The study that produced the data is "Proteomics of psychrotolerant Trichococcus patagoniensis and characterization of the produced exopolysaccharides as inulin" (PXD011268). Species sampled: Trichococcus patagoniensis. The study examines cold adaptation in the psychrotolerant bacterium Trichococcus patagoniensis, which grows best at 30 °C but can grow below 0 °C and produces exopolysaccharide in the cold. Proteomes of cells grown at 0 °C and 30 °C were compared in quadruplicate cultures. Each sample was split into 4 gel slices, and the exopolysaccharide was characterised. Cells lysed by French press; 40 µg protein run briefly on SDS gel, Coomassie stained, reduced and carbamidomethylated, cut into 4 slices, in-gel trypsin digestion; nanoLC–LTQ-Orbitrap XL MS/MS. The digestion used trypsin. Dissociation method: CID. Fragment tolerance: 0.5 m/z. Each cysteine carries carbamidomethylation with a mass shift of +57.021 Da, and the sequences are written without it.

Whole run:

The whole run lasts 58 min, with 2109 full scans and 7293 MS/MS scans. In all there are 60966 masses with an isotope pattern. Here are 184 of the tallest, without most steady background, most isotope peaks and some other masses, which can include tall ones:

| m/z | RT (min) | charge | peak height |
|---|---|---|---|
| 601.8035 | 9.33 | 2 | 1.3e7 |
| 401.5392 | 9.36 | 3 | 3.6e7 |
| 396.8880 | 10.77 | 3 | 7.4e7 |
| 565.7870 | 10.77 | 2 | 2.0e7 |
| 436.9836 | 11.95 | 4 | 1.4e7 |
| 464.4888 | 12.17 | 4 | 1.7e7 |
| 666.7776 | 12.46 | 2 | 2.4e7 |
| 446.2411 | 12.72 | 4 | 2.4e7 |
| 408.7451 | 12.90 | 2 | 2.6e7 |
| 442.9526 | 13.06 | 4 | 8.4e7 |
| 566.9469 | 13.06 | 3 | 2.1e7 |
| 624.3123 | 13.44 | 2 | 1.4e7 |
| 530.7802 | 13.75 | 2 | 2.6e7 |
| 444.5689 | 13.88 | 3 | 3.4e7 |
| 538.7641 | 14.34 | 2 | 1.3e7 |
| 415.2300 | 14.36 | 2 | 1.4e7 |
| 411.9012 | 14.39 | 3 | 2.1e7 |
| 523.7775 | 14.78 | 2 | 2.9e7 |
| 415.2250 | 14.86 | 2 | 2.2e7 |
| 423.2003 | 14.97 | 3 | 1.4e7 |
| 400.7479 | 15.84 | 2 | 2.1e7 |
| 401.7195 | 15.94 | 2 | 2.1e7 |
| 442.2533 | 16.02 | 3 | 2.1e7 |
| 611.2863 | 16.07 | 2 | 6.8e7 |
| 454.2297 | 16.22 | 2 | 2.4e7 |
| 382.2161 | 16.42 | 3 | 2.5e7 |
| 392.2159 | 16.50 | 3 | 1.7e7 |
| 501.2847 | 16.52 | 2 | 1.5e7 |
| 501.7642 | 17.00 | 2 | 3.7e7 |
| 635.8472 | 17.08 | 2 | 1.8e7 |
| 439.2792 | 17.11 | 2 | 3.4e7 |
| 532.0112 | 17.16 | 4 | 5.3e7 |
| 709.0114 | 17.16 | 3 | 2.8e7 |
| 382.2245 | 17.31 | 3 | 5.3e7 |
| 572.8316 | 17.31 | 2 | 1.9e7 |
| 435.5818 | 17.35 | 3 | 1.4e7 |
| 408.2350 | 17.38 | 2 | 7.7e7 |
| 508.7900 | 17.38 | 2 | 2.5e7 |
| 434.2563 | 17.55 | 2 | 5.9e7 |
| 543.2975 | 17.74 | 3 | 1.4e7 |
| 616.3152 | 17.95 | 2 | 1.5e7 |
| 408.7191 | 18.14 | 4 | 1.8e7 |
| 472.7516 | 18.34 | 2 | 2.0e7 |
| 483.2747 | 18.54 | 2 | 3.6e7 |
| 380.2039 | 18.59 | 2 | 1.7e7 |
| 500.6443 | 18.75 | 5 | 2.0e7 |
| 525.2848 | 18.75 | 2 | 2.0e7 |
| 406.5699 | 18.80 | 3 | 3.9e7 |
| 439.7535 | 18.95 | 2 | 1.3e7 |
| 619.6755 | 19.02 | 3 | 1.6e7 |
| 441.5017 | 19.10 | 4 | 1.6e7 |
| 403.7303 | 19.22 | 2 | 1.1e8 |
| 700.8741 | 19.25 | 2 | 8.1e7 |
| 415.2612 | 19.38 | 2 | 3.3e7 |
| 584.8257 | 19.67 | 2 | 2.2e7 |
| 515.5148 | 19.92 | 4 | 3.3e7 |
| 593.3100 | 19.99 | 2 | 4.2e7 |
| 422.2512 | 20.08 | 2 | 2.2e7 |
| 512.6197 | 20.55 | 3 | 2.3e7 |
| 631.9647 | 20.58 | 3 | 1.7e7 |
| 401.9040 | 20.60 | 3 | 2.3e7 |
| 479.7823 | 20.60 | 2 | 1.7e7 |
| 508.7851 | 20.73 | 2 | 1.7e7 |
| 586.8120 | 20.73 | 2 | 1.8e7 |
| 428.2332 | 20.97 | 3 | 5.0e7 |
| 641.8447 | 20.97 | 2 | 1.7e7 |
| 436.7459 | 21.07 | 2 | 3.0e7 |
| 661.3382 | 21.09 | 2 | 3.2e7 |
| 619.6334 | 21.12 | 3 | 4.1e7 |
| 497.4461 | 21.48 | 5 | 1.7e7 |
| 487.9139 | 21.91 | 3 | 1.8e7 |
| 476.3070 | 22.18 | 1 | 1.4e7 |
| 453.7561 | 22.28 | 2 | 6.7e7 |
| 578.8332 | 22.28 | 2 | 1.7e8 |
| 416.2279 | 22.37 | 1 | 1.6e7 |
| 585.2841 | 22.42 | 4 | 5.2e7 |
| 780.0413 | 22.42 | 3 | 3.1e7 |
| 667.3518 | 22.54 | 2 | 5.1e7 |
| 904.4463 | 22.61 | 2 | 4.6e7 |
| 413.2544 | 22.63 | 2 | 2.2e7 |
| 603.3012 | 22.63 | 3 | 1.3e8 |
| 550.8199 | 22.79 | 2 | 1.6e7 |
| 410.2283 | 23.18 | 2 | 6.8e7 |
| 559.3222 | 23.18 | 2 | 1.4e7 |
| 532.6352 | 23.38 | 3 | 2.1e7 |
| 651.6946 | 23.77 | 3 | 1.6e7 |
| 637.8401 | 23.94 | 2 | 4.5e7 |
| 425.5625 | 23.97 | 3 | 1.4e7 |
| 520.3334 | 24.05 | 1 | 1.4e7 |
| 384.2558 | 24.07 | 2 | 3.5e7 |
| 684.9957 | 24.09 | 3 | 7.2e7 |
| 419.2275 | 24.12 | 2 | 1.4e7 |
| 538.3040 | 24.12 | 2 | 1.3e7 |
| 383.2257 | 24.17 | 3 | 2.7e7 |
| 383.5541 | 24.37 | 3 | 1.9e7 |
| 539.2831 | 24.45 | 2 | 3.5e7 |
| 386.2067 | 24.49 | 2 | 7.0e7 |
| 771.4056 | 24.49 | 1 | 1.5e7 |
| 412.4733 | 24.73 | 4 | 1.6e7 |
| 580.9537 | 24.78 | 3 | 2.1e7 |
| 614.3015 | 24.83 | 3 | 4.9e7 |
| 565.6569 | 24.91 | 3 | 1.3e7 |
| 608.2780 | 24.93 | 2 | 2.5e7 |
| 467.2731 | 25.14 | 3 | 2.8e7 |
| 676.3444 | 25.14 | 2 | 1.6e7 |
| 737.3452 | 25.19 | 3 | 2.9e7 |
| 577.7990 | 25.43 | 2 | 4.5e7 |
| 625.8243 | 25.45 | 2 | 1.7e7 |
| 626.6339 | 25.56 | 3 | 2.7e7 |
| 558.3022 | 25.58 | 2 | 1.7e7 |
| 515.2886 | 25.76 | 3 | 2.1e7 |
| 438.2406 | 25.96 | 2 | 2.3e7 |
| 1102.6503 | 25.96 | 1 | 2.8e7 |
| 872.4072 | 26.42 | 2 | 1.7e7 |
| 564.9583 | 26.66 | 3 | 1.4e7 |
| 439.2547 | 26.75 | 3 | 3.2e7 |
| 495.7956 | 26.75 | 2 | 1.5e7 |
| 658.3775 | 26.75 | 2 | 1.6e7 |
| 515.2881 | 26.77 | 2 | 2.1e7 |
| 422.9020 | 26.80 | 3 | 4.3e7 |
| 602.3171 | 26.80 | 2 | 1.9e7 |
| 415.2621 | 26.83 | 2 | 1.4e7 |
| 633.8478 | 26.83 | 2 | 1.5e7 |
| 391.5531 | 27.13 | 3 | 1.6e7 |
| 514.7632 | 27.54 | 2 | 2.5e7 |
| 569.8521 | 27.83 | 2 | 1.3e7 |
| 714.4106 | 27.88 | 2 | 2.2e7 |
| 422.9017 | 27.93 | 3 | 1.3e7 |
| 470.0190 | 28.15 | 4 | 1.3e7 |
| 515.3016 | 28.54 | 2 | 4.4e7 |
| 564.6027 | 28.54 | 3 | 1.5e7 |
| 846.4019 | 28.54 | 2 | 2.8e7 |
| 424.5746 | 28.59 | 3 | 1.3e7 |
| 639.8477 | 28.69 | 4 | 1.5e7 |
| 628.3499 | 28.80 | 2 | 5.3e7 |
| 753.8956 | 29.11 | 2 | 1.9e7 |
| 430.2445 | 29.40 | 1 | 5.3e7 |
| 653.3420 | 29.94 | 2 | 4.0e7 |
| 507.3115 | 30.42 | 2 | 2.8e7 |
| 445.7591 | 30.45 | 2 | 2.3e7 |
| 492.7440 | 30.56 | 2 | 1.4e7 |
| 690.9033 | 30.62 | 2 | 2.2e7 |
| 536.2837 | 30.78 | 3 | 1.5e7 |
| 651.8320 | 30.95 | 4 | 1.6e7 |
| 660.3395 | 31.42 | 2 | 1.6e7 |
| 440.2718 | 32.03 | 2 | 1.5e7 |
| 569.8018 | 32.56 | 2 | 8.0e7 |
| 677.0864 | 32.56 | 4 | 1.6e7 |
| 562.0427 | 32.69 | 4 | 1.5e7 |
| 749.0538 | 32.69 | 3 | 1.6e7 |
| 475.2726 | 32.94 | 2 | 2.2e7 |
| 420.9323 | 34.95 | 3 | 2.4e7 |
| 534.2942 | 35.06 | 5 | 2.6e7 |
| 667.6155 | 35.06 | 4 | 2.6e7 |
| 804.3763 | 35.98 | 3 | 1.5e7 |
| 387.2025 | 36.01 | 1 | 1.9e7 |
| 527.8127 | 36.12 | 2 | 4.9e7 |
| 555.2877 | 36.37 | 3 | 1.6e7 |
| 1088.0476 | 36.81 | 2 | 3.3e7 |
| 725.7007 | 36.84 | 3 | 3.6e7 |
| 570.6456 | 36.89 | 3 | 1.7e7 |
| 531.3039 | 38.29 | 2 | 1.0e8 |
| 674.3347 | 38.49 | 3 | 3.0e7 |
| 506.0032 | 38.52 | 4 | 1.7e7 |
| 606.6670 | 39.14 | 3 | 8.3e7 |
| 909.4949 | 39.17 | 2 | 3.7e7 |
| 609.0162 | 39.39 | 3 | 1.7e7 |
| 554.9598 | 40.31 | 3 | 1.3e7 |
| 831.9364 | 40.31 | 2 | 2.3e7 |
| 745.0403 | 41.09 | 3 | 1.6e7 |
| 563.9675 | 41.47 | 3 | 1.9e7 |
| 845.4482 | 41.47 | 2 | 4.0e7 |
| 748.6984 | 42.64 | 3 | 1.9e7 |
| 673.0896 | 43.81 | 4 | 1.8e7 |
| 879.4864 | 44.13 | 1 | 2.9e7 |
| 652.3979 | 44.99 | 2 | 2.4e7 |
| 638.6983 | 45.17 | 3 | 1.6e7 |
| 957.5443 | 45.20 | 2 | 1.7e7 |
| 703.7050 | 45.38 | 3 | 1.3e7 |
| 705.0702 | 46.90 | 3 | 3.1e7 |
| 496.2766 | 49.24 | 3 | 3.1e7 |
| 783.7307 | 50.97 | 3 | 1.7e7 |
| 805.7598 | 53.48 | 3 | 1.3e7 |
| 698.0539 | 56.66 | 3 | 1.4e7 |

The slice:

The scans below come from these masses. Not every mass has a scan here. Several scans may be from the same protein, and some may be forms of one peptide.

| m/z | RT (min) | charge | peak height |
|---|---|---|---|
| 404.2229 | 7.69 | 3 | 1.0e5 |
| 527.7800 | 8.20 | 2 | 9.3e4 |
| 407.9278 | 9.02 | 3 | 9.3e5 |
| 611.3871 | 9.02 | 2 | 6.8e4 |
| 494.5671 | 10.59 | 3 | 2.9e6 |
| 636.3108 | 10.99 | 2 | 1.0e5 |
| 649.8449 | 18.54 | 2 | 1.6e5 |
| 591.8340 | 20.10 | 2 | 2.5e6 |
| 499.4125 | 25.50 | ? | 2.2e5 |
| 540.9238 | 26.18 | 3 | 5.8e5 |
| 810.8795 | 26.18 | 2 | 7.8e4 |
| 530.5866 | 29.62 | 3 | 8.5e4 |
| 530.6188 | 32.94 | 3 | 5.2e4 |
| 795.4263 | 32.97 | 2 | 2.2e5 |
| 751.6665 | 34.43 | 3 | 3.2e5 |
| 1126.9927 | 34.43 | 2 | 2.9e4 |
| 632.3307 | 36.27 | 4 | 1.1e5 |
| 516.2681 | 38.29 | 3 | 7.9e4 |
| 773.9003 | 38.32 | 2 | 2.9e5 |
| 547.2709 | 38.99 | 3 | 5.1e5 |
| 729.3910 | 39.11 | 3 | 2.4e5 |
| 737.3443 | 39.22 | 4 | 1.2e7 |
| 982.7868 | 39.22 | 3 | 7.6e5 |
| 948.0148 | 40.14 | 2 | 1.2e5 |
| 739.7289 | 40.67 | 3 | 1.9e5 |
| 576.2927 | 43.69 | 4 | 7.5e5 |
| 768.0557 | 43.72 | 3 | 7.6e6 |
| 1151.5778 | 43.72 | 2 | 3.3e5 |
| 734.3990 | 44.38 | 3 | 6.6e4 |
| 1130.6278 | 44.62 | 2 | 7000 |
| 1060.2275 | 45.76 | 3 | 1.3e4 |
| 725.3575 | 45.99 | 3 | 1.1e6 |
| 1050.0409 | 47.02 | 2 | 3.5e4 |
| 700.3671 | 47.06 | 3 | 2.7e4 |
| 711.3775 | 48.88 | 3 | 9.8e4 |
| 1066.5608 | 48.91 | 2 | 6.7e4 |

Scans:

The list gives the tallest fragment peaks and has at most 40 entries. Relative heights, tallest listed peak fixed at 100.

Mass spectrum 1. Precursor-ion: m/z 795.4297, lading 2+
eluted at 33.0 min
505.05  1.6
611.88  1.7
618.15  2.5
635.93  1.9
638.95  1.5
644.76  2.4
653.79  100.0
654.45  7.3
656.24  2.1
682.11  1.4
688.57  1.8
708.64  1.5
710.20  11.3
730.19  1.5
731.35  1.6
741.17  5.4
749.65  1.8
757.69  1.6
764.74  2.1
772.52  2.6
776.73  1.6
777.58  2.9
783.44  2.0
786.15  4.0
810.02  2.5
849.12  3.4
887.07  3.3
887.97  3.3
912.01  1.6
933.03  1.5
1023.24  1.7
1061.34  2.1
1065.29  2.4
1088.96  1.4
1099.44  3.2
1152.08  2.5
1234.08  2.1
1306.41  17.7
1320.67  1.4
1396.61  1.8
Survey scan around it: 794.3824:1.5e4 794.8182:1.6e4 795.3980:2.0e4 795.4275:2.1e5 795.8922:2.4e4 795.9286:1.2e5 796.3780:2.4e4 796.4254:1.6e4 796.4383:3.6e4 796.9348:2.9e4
What each peak is:
y7 849.12
y9 +SE 1065.29
y12 +PGS 1306.41
y12(2+) 653.79
y13(2+) +I 710.20
b8 741.17
y12-H2O(2+) 644.76
prec-H2O(2+) 786.15
Top hit: GIIPGSSEPITYEVK (prob. 0.99)
Protein: Zinc metalloprotease (C8U37_1099, A0A2T5IK96)

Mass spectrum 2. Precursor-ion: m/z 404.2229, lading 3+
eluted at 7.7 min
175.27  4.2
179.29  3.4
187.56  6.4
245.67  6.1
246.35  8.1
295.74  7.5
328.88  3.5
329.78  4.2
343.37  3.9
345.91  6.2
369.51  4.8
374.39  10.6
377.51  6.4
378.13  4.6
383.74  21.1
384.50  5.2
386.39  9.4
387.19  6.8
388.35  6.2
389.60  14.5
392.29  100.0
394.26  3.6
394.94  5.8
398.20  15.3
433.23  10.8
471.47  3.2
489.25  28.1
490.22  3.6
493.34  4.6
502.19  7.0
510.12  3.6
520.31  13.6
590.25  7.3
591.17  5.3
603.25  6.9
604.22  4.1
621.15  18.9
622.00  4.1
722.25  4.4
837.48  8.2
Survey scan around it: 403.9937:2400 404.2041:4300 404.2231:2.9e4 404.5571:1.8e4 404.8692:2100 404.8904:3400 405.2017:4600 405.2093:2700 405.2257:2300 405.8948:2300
What each peak is:
y1 +R 175.27
y2 +A 246.35
y3 +K 374.39
y4 +D 489.25
y5 +T 590.25
y5(2+) 295.74
y7(2+) +ST 389.60
b3 +RIY 433.23
b4 +S 520.31
b5 +T 621.15
b6 +T 722.25
b7 +D 837.48
b4-H2O 502.19
prec-H2O(3+) 398.20
y4 iso1 490.22
b5 iso1 622.00
Top hit: RIYSTTDKAR (prob. 0.99)
Protein: Glucose-6-phosphate isomerase (pgi, A0A2T5IJ61)

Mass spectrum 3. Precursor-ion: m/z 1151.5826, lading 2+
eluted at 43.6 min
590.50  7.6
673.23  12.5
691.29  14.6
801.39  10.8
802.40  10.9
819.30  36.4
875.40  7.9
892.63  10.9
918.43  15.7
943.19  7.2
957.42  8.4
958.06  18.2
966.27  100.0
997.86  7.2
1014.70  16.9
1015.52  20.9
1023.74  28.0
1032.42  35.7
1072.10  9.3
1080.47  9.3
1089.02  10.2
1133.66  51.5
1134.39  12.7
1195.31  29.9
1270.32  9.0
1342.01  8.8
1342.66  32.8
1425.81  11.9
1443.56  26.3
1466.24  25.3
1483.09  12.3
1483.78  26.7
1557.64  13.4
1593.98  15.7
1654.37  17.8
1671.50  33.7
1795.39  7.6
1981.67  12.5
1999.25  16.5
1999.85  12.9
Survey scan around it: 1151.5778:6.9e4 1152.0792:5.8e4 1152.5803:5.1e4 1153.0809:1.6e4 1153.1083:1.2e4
What each peak is:
y6 691.29
y7 +Q 819.30
y8 +V 918.43
y9 +N 1032.42
y11 +FY 1342.66
y12 +T 1443.56
y13 +N 1557.64
y14 +N 1671.50
y16(2+) +FL 966.27
y17(2+) +D 1023.74
y18(2+) +I 1080.47
b18 1999.85
y6-H2O 673.23
y7-H2O 801.39
y16-H2O(2+) 957.42
b9-NH3 943.19
Top hit: AAIDFLNNTFYNVQTTADRK (prob. 0.99)
Protein: Glucose-6-phosphate isomerase (pgi, A0A2T5IJ61)

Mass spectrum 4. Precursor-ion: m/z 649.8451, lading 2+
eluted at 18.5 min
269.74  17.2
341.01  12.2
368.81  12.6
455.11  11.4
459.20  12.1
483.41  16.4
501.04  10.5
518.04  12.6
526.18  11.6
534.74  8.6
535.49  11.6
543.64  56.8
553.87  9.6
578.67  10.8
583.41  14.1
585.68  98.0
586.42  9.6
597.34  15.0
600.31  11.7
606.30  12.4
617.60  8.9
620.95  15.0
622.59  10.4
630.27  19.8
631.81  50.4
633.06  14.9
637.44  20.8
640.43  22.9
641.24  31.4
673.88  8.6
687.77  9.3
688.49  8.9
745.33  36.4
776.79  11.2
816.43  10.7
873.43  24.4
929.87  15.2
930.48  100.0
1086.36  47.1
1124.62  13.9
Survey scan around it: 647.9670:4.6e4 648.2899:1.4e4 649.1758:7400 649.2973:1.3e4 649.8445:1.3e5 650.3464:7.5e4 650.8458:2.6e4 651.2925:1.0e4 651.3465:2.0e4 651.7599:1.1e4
What each peak is: no ion series assigned
Top hit: not identified

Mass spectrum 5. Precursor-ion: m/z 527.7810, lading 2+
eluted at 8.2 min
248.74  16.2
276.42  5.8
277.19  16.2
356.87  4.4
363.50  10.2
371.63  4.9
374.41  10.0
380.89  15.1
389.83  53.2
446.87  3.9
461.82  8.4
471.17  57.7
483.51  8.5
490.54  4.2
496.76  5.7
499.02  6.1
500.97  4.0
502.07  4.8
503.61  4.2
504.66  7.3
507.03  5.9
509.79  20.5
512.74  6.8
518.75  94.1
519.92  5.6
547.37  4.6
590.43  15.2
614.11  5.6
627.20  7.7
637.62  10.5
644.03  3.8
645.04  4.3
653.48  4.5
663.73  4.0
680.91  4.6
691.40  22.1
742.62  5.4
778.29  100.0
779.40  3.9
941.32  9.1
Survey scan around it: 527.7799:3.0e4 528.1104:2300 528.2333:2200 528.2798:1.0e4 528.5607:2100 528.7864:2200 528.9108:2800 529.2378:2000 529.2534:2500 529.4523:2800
Against scan 2, the neutral mass is about 156.10 Da lighter. Recurring here: that scan's y3, y5 and y7(2+). Moved by the same mass: that scan's b3 to 277.19 (b2 here).
What each peak is:
y3 +KAR 374.41
y5 +TD 590.43
y6 +T 691.40
y7 +S 778.29
y7(2+) 389.83
y8 +Y 941.32
y8(2+) 471.17
b2 +IY 277.19
y7-H2O(2+) 380.89
prec-H2O(2+) 518.75
y7 iso1 779.40
Top hit: IYSTTDKAR (prob. 0.99)
Protein: Glucose-6-phosphate isomerase (pgi, A0A2T5IJ61)

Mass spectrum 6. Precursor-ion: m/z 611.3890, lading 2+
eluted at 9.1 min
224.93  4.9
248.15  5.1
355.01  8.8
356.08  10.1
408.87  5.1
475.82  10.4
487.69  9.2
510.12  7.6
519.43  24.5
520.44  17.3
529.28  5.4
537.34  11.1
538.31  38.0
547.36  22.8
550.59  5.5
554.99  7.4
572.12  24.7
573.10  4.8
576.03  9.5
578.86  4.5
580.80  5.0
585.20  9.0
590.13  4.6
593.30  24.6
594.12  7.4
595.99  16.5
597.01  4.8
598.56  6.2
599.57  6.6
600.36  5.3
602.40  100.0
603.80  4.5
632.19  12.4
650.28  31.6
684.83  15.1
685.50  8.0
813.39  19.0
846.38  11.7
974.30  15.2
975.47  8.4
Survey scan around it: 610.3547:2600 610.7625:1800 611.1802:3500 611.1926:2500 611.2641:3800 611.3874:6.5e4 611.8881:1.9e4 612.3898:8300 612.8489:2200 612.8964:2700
What each peak is:
y2 +TK 248.15
y5 +PVK 572.12
y6 +L 685.50
y7 +K 813.39
y8(2+) +H 475.82
y9(2+) +S 519.43
b5 537.34
b6 +L 650.28
b8 +PV 846.38
b9 +K 974.30
b9(2+) 487.69
b10(2+) +T 538.31
b6-H2O 632.19
prec-H2O(2+) 602.40
y5 iso1 573.10
b9 iso1 975.47
Top hit: LASHKLPVKTK (prob. 0.99)
Protein: Large ribosomal subunit protein uL16 (rplP, A0A2T5IP78)

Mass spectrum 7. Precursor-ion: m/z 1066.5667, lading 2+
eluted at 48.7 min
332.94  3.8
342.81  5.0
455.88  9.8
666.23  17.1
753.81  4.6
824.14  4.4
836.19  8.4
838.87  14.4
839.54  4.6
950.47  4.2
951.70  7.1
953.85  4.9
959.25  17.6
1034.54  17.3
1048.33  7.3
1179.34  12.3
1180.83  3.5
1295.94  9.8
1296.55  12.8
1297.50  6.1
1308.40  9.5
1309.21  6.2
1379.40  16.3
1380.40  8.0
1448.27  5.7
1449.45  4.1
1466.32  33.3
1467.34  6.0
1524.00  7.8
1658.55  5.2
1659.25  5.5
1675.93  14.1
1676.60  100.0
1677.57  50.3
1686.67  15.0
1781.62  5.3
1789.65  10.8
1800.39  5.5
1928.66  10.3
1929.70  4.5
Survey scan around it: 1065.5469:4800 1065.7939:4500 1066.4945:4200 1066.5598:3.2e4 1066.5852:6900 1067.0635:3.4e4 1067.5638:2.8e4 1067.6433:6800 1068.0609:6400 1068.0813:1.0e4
What each peak is:
y3 +EGK 332.94
y8 836.19
y11 +DLD 1179.34
y12 +E 1308.40
y13 +A 1379.40
y14 +S 1466.32
y16 +PL 1676.60
y16(2+) 838.87
y17 +I 1789.65
y18(2+) +Q 959.25
b3 +TIQ 342.81
b4 +I 455.88
b8 824.14
b12 1296.55
b16 1686.67
b18 +LE 1928.66
y18-H2O(2+) 950.47
b17-H2O 1781.62
b6 or y6 666.23
b12 iso1 1297.50
y12 iso1 1309.21
y13 iso1 1380.40
y14 iso1 1467.34
y16 iso1 1677.57
b18 iso1 1929.70
Top hit: TIQIPLSAEDLDGLGYLEGK (prob. 0.99)
Protein: Glucose-6-phosphate isomerase (pgi, A0A2T5IJ61)

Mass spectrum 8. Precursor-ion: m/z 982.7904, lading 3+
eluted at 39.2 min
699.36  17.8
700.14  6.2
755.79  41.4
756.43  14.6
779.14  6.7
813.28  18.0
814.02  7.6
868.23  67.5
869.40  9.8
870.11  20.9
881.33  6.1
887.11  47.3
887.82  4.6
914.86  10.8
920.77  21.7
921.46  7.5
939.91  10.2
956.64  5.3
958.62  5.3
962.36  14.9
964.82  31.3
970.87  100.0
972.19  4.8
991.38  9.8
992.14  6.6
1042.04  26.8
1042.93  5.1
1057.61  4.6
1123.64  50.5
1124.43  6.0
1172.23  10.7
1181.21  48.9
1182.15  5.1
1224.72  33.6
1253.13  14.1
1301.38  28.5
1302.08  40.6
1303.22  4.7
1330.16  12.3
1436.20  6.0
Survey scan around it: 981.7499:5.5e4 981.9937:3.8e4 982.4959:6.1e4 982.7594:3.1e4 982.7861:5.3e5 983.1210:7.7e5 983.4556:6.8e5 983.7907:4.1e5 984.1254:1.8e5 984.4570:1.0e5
What each peak is:
y8 1057.61
y11(2+) +PKD 699.36
y12(2+) +L 755.79
y13(2+) +D 813.28
y14(2+) +I 870.11
y16(2+) +GW 991.38
y17(2+) +T 1042.04
y18(2+) +Y 1123.64
y19(2+) +D 1181.21
y20(2+) +S 1224.72
y21(2+) +G 1253.13
y22(2+) +P 1302.08
y22(3+) 868.23
y23(2+) +G 1330.16
y23(3+) 887.11
y24(3+) +T 920.77
y25(3+) +G 939.91
b17(2+) 887.82
y19-H2O(2+) or y9 1172.23
Top hit: EGTGPGSDYTGWIDLPKDYDKEEFAR (prob. 0.99)
Protein: Glucose-6-phosphate isomerase (pgi, A0A2T5IJ61)

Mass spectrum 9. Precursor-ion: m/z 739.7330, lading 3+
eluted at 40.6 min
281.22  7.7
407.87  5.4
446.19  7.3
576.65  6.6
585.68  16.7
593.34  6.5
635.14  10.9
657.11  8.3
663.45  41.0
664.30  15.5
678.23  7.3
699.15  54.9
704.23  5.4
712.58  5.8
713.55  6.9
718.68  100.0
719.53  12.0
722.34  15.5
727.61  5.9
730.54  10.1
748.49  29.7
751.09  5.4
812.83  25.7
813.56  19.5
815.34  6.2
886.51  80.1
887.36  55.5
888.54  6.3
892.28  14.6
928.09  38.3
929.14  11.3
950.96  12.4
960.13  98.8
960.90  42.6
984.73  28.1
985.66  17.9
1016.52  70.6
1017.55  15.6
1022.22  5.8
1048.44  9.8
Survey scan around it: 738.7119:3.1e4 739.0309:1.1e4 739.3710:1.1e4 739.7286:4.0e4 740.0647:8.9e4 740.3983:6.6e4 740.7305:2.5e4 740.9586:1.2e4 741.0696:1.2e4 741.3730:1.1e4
What each peak is:
y7(2+) 407.87
y11(2+) 635.14
y12(2+) +G 663.45
y13(2+) +A 699.15
y14(2+) +V 748.49
y15(2+) +E 812.83
y16(2+) +F 886.51
y17(2+) +M(ox) 960.13
y18(2+) +I 1016.52
y18(3+) 678.23
b4 446.19
b5 +F 593.34
b6 +E 722.34
b8 +VA 892.28
b10 +GV 1048.44
b19(2+) 1022.22
y17-H2O(2+) 950.96
b3-H2O 281.22
b6-H2O 704.23
Top hit: GKIM(ox)FEVAGVPEEVAREALR (prob. 0.99)
Protein: Large ribosomal subunit protein uL16 (rplP, A0A2T5IP78)

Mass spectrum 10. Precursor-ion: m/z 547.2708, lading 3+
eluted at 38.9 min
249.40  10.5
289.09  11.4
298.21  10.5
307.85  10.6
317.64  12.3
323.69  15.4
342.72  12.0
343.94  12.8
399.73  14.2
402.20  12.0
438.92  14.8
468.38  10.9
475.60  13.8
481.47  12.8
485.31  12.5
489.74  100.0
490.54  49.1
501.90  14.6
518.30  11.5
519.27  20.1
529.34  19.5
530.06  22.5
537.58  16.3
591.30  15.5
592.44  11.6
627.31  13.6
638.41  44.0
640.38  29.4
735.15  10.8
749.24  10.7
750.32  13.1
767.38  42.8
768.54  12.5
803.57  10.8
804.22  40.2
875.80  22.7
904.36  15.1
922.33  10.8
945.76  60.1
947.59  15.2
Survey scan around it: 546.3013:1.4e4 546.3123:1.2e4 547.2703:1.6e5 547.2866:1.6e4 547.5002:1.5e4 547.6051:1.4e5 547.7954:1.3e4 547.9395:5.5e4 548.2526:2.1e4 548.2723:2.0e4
What each peak is:
b6 767.38
b8-H2O(2+) 468.38
b11-H2O(2+) 640.38
b6 iso1 768.54
Top hit: YLFELTDATQDAPR (prob. 0.60)
Protein: Zn/Cd-binding protein ZinT (C8U37_102151, A0A2T5IQG2), if the peptide is right

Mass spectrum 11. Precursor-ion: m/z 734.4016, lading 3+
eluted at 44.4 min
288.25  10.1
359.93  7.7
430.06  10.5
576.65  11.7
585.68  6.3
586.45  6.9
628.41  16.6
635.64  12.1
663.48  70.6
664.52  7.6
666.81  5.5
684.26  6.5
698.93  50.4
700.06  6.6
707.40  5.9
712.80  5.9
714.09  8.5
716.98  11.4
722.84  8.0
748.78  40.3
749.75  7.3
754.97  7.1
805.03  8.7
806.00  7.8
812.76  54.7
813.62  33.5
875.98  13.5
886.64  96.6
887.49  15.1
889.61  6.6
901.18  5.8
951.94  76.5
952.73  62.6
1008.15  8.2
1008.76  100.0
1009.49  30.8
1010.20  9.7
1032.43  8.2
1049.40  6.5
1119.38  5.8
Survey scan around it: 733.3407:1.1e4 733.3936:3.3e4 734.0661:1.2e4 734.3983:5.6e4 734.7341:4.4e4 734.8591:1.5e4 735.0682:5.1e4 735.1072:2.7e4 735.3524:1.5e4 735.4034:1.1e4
Relative to scan 9, the neutral mass is about 15.99 Da lighter. Recurring here: scan 9's y12(2+), y13(2+), y14(2+), y15(2+) and y16(2+). Moved by the same mass, divided by the ion's charge: scan 9's b4 to 430.06, b10 to 1032.43, y17(2+) to 951.94, y18(2+) to 1008.76.
What each peak is:
y2 +LR 288.25
y12(2+) 663.48
y13(2+) +A 698.93
y14(2+) +V 748.78
y15(2+) +E 812.76
y16(2+) +F 886.64
y17(2+) +M 951.94
y18(2+) +I 1008.76
b4 430.06
b7 +FEV 805.03
b10 +AGV 1032.43
y10-NH3(2+) or y10-H2O(2+) 576.65
Top hit: GKIMFEVAGVPEEVAREALR (prob. 0.90)
Protein: Large ribosomal subunit protein uL16 (rplP, A0A2T5IP78)

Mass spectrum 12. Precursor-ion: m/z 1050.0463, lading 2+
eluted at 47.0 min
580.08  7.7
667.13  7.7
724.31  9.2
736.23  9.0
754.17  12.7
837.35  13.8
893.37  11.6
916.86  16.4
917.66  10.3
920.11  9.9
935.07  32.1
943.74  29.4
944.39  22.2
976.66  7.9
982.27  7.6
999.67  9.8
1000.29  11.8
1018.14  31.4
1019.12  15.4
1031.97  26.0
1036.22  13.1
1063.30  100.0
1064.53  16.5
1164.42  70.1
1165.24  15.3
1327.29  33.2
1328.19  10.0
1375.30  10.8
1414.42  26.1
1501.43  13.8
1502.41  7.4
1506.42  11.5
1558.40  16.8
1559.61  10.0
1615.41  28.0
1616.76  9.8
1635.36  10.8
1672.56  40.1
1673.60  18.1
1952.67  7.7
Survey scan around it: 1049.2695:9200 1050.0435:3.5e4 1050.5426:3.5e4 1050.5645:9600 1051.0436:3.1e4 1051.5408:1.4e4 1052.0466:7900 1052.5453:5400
What each peak is:
y6 724.31
y7 +L 837.35
y9 +PE 1063.30
y10 +T 1164.42
y11 +Y 1327.29
y12 +S 1414.42
y13 +S 1501.43
y14 +G 1558.40
y15 +G 1615.41
y16 +G 1672.56
y17(2+) +I 893.37
y18(2+) +T 943.74
b10 935.07
b11 +T 1036.22
b14 +PEL 1375.30
b15 +M 1506.42
b16 +E 1635.36
b19 +GFI 1952.67
b7-H2O 580.08
b8-H2O 667.13
b9-H2O 754.17
b11-H2O 1018.14
b11-H2O iso1 1019.12
y10 iso1 1165.24
y11 iso1 1328.19
y13 iso1 1502.41
y16 iso1 1673.60
Top hit: IVTIGGGSSYTPELMEGFIK (prob. 0.99)
Protein: 6-phospho-beta-glucosidase (C8U37_11279, A0A2T5IIZ9)

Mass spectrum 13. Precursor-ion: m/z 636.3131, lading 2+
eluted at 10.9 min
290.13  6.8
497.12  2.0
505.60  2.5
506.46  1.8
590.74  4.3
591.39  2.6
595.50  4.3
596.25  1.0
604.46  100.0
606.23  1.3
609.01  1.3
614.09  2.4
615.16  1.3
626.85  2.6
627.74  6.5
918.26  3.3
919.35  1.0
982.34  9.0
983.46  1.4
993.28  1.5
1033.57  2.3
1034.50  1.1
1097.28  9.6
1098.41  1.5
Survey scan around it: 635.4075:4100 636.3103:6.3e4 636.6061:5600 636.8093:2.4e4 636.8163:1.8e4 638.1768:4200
What each peak is:
b4 497.12
b9 1097.28
y8-H2O 1033.57
b9 iso1 1098.41
Top hit: YGYIHYVSNR (prob. 0.40)
Protein: UPF0298 protein C8U37_101231 (C8U37_101231, A0A2T5IRG8), if the peptide is right

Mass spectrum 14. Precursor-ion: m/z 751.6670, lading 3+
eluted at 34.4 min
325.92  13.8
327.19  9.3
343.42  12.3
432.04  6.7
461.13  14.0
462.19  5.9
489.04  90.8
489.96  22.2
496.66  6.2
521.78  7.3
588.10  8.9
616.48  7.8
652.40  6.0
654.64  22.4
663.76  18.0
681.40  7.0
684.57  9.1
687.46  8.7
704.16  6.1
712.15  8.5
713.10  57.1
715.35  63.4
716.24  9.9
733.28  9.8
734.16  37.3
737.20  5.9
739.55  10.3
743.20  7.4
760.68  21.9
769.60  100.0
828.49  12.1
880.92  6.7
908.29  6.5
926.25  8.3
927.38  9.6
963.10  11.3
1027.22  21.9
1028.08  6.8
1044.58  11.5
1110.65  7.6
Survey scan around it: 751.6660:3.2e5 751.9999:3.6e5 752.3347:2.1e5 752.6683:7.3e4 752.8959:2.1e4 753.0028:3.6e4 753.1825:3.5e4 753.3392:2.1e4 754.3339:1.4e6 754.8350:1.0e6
What each peak is:
y7 715.35
y8 +I 828.49
y9 +V 927.38
y13(2+) 734.16
b11(2+) 663.76
b12(2+) +V 713.10
b13(2+) +I 769.60
y7 iso1 716.24
Top hit: HEADM(ox)EGYETFVIPDDVGGR (prob. 0.90)
Protein: Glucose-6-phosphate isomerase (pgi, A0A2T5IJ61)

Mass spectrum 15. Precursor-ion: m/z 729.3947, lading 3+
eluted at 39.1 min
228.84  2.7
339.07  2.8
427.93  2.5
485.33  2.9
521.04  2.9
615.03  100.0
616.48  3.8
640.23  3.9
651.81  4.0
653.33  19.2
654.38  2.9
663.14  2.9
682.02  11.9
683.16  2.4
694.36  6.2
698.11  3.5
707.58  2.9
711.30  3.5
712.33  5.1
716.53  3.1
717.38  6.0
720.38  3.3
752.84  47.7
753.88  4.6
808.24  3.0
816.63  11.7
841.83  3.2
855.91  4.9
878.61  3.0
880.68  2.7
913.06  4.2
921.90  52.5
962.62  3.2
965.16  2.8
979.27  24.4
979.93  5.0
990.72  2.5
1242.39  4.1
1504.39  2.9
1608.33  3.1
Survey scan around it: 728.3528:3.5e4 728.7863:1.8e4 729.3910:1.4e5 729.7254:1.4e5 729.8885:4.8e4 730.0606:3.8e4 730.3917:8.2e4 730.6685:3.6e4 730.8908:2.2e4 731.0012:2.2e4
What each peak is:
y6 640.23
y8(2+) +TL 427.93
y15(2+) 752.84
y16(2+) +Q 816.63
y18(2+) +PL 921.90
y18(3+) 615.03
y19(2+) +D 979.27
y19(3+) 653.33
b6 682.02
b14(2+) 717.38
y5-H2O 485.33
y18-H2O(2+) 913.06
b6 iso1 683.16
Top hit: DLDPLQPAVVNIGTLHAGEAR (prob. 0.90)
Protein: Hippurate hydrolase (C8U37_1306, A0A2T5I8V3)

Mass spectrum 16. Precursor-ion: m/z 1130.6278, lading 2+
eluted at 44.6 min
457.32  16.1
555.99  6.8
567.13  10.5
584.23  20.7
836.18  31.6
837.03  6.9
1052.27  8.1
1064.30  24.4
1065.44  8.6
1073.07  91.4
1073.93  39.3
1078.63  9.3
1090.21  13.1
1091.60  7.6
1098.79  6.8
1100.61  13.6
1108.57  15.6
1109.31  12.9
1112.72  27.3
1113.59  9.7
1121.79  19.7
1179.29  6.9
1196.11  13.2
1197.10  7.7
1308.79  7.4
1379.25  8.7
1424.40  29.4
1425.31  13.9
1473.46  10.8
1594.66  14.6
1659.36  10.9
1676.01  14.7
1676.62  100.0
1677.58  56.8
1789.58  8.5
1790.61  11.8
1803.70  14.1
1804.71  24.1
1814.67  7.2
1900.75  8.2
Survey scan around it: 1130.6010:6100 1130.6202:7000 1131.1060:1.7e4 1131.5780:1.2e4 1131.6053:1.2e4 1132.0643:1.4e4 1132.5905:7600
Relative to scan 7, the neutral mass is about 128.12 Da heavier. Shared peaks include that scan's y8, y13, y16 and y17. Shifted by that mass: that scan's b4 to 584.23 (b5 here), b12 to 1424.40 (b13 here), b16 to 1814.67 (b17 here).
What each peak is:
y8 836.18
y10 +LD 1064.30
y13 +AED 1379.25
y16 +PLS 1676.62
y17 +I 1789.58
b5 584.23
b13 1424.40
b15 +GL 1594.66
b17 +GY 1814.67
y18-NH3 1900.75
b5-NH3 567.13
a5 555.99
y8 iso1 837.03
y10 iso1 1065.44
b13 iso1 1425.31
y16 iso1 1677.58
Top hit: KTIQIPLSAEDLDGLGYLEGK (prob. 0.90)
Protein: Glucose-6-phosphate isomerase (pgi, A0A2T5IJ61)

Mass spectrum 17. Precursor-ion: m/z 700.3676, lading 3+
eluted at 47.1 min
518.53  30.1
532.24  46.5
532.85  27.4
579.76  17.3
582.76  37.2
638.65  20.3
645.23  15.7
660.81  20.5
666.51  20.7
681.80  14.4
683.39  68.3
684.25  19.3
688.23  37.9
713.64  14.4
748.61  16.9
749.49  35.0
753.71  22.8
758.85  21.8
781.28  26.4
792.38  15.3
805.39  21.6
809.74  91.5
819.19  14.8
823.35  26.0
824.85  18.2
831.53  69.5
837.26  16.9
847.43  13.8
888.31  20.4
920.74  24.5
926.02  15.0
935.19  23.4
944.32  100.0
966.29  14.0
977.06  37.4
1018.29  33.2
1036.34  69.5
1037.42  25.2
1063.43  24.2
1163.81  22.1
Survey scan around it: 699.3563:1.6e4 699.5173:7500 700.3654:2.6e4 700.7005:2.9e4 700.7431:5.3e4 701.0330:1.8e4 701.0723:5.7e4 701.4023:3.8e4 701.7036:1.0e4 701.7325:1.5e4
Same neutral mass as scan 12, at another charge and at about the same time. Shared peaks include scan 12's b11, y7 and y9.
What each peak is:
y7 837.26
y8 +E 966.29
y9 +P 1063.43
y9(2+) 532.24
y10(2+) +T 582.76
y18(2+) 944.32
b11 1036.34
b11(2+) 518.53
b14(2+) +PEL 688.23
b15(2+) +M 753.71
b18(2+) +EGF 920.74
b19(2+) +I 977.06
b11 iso1 1037.42
Top hit: IVTIGGGSSYTPELMEGFIK (prob. 0.90)
Protein: 6-phospho-beta-glucosidase (C8U37_11279, A0A2T5IIZ9)

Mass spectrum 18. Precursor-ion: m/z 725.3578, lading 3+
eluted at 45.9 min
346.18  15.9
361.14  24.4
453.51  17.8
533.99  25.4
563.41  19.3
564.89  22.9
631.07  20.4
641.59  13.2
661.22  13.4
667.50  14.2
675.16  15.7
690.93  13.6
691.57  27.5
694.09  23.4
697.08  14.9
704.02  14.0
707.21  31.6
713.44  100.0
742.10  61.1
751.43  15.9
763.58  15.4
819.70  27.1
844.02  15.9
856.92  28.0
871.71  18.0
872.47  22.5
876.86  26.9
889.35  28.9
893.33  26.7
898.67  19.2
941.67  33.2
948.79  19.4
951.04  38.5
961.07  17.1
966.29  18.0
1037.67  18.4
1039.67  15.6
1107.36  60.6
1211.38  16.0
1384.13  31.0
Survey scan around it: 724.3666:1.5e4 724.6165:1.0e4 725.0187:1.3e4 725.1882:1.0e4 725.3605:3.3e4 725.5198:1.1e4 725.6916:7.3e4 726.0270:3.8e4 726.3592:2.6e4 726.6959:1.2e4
What each peak is:
y3 +ADR 361.14
y5 +TT 563.41
y6(2+) +Q 346.18
b10 1107.36
b13(2+) +YNV 742.10
b15(2+) +QT 856.92
y16-H2O(2+) 951.04
b16-H2O(2+) 898.67
Top hit: AAIDFLNNTFYNVQTTADR (prob. 0.90)
Protein: Glucose-6-phosphate isomerase (pgi, A0A2T5IJ61)

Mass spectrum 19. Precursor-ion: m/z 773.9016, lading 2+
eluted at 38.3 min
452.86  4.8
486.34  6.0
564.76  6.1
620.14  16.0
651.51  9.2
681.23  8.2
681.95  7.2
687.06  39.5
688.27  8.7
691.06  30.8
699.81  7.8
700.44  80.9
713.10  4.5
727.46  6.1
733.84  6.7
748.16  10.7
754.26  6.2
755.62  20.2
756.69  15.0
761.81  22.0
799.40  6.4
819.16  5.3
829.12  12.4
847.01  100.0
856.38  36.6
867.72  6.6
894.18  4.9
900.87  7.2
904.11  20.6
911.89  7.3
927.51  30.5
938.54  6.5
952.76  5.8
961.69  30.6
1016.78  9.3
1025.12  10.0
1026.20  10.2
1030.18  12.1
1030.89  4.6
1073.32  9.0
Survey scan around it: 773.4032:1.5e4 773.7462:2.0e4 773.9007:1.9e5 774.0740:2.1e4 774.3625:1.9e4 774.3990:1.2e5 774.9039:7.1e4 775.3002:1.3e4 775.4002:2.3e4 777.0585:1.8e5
What each peak is:
y6 700.44
y7 +V 799.40
y8 +G 856.38
y9 +A 927.51
y10 +V 1026.20
y12(2+) +FE 651.51
b5 620.14
b6 +A 691.06
b7 +G 748.16
b8 +V 847.01
b10 +PE 1073.32
b8-H2O 829.12
a8 819.16
Top hit: IMFEVAGVPEEVAR (prob. 0.99)
Protein: Large ribosomal subunit protein uL16 (rplP, A0A2T5IP78)

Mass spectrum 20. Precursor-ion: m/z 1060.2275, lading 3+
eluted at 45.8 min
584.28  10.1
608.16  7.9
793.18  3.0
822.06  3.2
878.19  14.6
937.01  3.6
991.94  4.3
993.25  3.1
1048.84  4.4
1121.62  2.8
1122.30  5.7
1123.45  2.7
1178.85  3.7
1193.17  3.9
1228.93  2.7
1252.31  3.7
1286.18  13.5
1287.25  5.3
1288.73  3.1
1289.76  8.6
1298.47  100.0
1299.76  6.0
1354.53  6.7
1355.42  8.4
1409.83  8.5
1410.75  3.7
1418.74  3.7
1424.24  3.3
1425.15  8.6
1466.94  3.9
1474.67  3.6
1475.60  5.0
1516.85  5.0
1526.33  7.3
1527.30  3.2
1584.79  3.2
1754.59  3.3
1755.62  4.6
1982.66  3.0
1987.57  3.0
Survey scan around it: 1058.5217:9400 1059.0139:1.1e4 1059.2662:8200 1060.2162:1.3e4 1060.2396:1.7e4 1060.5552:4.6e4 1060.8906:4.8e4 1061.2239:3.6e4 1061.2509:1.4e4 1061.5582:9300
What each peak is:
y5 608.16
y10 1122.30
y14 1584.79
y14(2+) 793.18
y16 +GL 1754.59
y16(2+) 878.19
y18(2+) +LD 991.94
y22(2+) 1193.17
y24(2+) +PL 1298.47
y25(2+) +I 1354.53
y26(2+) +Q 1418.74
b5 584.28
b21(2+) 1121.62
b23(2+) +DV 1228.93
b24(2+) +D 1286.18
y10 iso1 1123.45
Top hit: KTIQIPLSAEDLDGLGYLEGKDVDFVNTK (prob. 0.99)
Protein: Glucose-6-phosphate isomerase (pgi, A0A2T5IJ61)

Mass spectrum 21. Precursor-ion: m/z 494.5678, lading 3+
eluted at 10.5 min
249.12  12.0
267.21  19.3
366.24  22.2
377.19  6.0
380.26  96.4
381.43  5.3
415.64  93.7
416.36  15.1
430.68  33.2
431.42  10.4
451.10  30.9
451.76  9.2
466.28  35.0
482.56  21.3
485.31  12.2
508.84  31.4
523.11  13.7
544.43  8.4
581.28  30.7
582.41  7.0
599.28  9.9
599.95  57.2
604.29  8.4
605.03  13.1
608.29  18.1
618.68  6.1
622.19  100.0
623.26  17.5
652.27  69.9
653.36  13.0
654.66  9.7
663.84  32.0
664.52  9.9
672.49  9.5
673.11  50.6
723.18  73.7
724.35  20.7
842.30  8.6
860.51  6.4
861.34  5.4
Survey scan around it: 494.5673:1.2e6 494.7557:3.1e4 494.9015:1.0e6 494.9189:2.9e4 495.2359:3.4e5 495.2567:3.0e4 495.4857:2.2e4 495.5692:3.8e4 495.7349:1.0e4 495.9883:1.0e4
What each peak is:
y4 466.28
y5 +D 581.28
y6 +A 652.27
y7 +A 723.18
y8 +H 860.51
y8(2+) 430.68
y11(2+) +GAV 544.43
y12(2+) +Q 608.29
y13(2+) +E 673.11
b2 +HE 267.21
b5 +QGA 523.11
b6 +V 622.19
b7(2+) +H 380.26
b8(2+) +A 415.64
b9(2+) +A 451.10
b10(2+) +D 508.84
b12(2+) +GY 618.68
b13(2+) +A 654.66
y12-H2O(2+) 599.28
b2-H2O 249.12
b3-H2O 377.19
b6-H2O 604.29
y5 iso1 582.41
b6 iso1 623.26
y6 iso1 653.36
y7 iso1 724.35
Top hit: HEQGAVHAADGYAR (prob. 0.99)
Protein: Acetolactate synthase (C8U37_10844, A0A2T5IKX7)

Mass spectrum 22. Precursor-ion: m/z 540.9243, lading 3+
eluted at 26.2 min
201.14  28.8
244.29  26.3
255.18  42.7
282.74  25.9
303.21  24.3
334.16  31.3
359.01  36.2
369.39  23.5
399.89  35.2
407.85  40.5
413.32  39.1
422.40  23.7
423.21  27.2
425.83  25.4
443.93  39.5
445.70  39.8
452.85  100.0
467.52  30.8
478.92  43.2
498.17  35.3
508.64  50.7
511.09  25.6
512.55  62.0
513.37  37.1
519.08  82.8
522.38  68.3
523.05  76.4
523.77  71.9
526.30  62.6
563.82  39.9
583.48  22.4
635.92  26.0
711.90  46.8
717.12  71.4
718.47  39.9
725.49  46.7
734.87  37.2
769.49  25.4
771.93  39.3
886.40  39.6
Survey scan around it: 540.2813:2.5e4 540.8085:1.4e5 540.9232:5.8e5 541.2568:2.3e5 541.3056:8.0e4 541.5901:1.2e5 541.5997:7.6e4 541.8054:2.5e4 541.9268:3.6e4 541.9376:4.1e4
What each peak is:
y8(2+) 452.85
b7(2+) 407.85
b9(2+) +DS 508.64
Top hit: YSHSEIPDSPDFVK (prob. 0.90)
Protein: Acetolactate synthase (C8U37_10844, A0A2T5IKX7)

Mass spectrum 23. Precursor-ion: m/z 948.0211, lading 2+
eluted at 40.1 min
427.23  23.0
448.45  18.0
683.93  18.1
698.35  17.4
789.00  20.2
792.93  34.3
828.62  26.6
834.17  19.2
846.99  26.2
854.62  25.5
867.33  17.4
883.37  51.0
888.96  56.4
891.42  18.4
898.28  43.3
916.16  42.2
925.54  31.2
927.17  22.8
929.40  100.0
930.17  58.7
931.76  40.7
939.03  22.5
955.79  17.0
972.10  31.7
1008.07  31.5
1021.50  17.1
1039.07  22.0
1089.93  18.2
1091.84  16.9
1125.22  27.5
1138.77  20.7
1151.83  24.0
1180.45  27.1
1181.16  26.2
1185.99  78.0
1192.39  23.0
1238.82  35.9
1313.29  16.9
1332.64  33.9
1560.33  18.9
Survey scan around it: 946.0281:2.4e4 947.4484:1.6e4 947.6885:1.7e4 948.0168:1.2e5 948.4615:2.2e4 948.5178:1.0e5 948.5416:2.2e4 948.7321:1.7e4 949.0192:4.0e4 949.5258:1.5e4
What each peak is: no ion series assigned
Top hit: no peptide assigned

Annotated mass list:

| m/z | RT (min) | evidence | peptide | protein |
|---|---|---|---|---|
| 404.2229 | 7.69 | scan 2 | RIYSTTDKAR | pgi |
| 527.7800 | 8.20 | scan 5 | IYSTTDKAR | pgi |
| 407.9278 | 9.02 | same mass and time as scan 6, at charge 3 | LASHKLPVKTK | rplP |
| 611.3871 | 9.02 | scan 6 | LASHKLPVKTK | rplP |
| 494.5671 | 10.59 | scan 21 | HEQGAVHAADGYAR | Acetolactate synthase (A0A2T5IKX7) |
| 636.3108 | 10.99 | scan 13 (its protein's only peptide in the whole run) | YGYIHYVSNR (only a guess) | UPF0298 protein C8U37_101231 (A0A2T5IRG8), if the peptide is right (rests on one peptide) |
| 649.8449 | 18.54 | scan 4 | unknown | - |
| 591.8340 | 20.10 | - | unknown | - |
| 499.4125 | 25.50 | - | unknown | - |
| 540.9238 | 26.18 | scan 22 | YSHSEIPDSPDFVK | Acetolactate synthase (A0A2T5IKX7) |
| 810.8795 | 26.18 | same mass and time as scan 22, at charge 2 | YSHSEIPDSPDFVK | Acetolactate synthase (A0A2T5IKX7) |
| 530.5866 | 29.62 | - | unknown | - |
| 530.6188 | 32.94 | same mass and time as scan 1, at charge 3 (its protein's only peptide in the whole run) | GIIPGSSEPITYEVK | Zinc metalloprotease (A0A2T5IK96) (rests on one peptide) |
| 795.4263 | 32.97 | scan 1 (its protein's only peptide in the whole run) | GIIPGSSEPITYEVK | Zinc metalloprotease (A0A2T5IK96) (rests on one peptide) |
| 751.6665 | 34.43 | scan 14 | HEADM(ox)EGYETFVIPDDVGGR | pgi |
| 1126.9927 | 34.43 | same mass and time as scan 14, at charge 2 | HEADM(ox)EGYETFVIPDDVGGR | pgi |
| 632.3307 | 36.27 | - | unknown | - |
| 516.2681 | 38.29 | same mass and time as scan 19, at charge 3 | IMFEVAGVPEEVAR | rplP |
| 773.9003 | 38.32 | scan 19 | IMFEVAGVPEEVAR | rplP |
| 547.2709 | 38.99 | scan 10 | YLFELTDATQDAPR (uncertain) | Zn/Cd-binding protein ZinT (A0A2T5IQG2), if the peptide is right |
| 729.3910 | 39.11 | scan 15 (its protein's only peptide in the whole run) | DLDPLQPAVVNIGTLHAGEAR | Hippurate hydrolase (A0A2T5I8V3) (rests on one peptide) |
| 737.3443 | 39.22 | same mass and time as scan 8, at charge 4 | EGTGPGSDYTGWIDLPKDYDKEEFAR | pgi |
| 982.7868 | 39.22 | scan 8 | EGTGPGSDYTGWIDLPKDYDKEEFAR | pgi |
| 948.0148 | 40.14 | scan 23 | unknown | - |
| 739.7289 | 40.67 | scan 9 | GKIM(ox)FEVAGVPEEVAREALR | rplP |
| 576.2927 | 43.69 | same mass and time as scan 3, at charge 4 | AAIDFLNNTFYNVQTTADRK | pgi |
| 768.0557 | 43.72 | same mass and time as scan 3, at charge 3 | AAIDFLNNTFYNVQTTADRK | pgi |
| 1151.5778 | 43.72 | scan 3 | AAIDFLNNTFYNVQTTADRK | pgi |
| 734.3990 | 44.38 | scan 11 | GKIMFEVAGVPEEVAREALR | rplP |
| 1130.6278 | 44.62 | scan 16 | KTIQIPLSAEDLDGLGYLEGK | pgi |
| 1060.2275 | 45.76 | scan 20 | KTIQIPLSAEDLDGLGYLEGKDVDFVNTK | pgi |
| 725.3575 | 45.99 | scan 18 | AAIDFLNNTFYNVQTTADR | pgi |
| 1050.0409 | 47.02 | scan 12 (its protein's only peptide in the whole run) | IVTIGGGSSYTPELMEGFIK | 6-phospho-beta-glucosidase (A0A2T5IIZ9) (rests on one peptide) |
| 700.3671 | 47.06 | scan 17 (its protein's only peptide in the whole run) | IVTIGGGSSYTPELMEGFIK | 6-phospho-beta-glucosidase (A0A2T5IIZ9) (rests on one peptide) |
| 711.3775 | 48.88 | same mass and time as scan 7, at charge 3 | TIQIPLSAEDLDGLGYLEGK | pgi |
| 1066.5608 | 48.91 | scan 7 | TIQIPLSAEDLDGLGYLEGK | pgi |

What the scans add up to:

- Scans 2, 3, 5, 7, 8, 14, 16, 18 and 20: 9 peptides of Glucose-6-phosphate isomerase (pgi, A0A2T5IJ61). These scans cover residues 36-61, 90-109, 174-183, 188-207 and 336-364 of its 448 residues.
- Scans 6, 9, 11 and 19: 3 peptides of Large ribosomal subunit protein uL16 (rplP, A0A2T5IP78). These scans cover residues 100-130 of its 144 residues.
- Scans 21 and 22: 2 peptides of Acetolactate synthase (C8U37_10844, A0A2T5IKX7). These scans cover residues 55-68 and 493-506 of its 566 residues.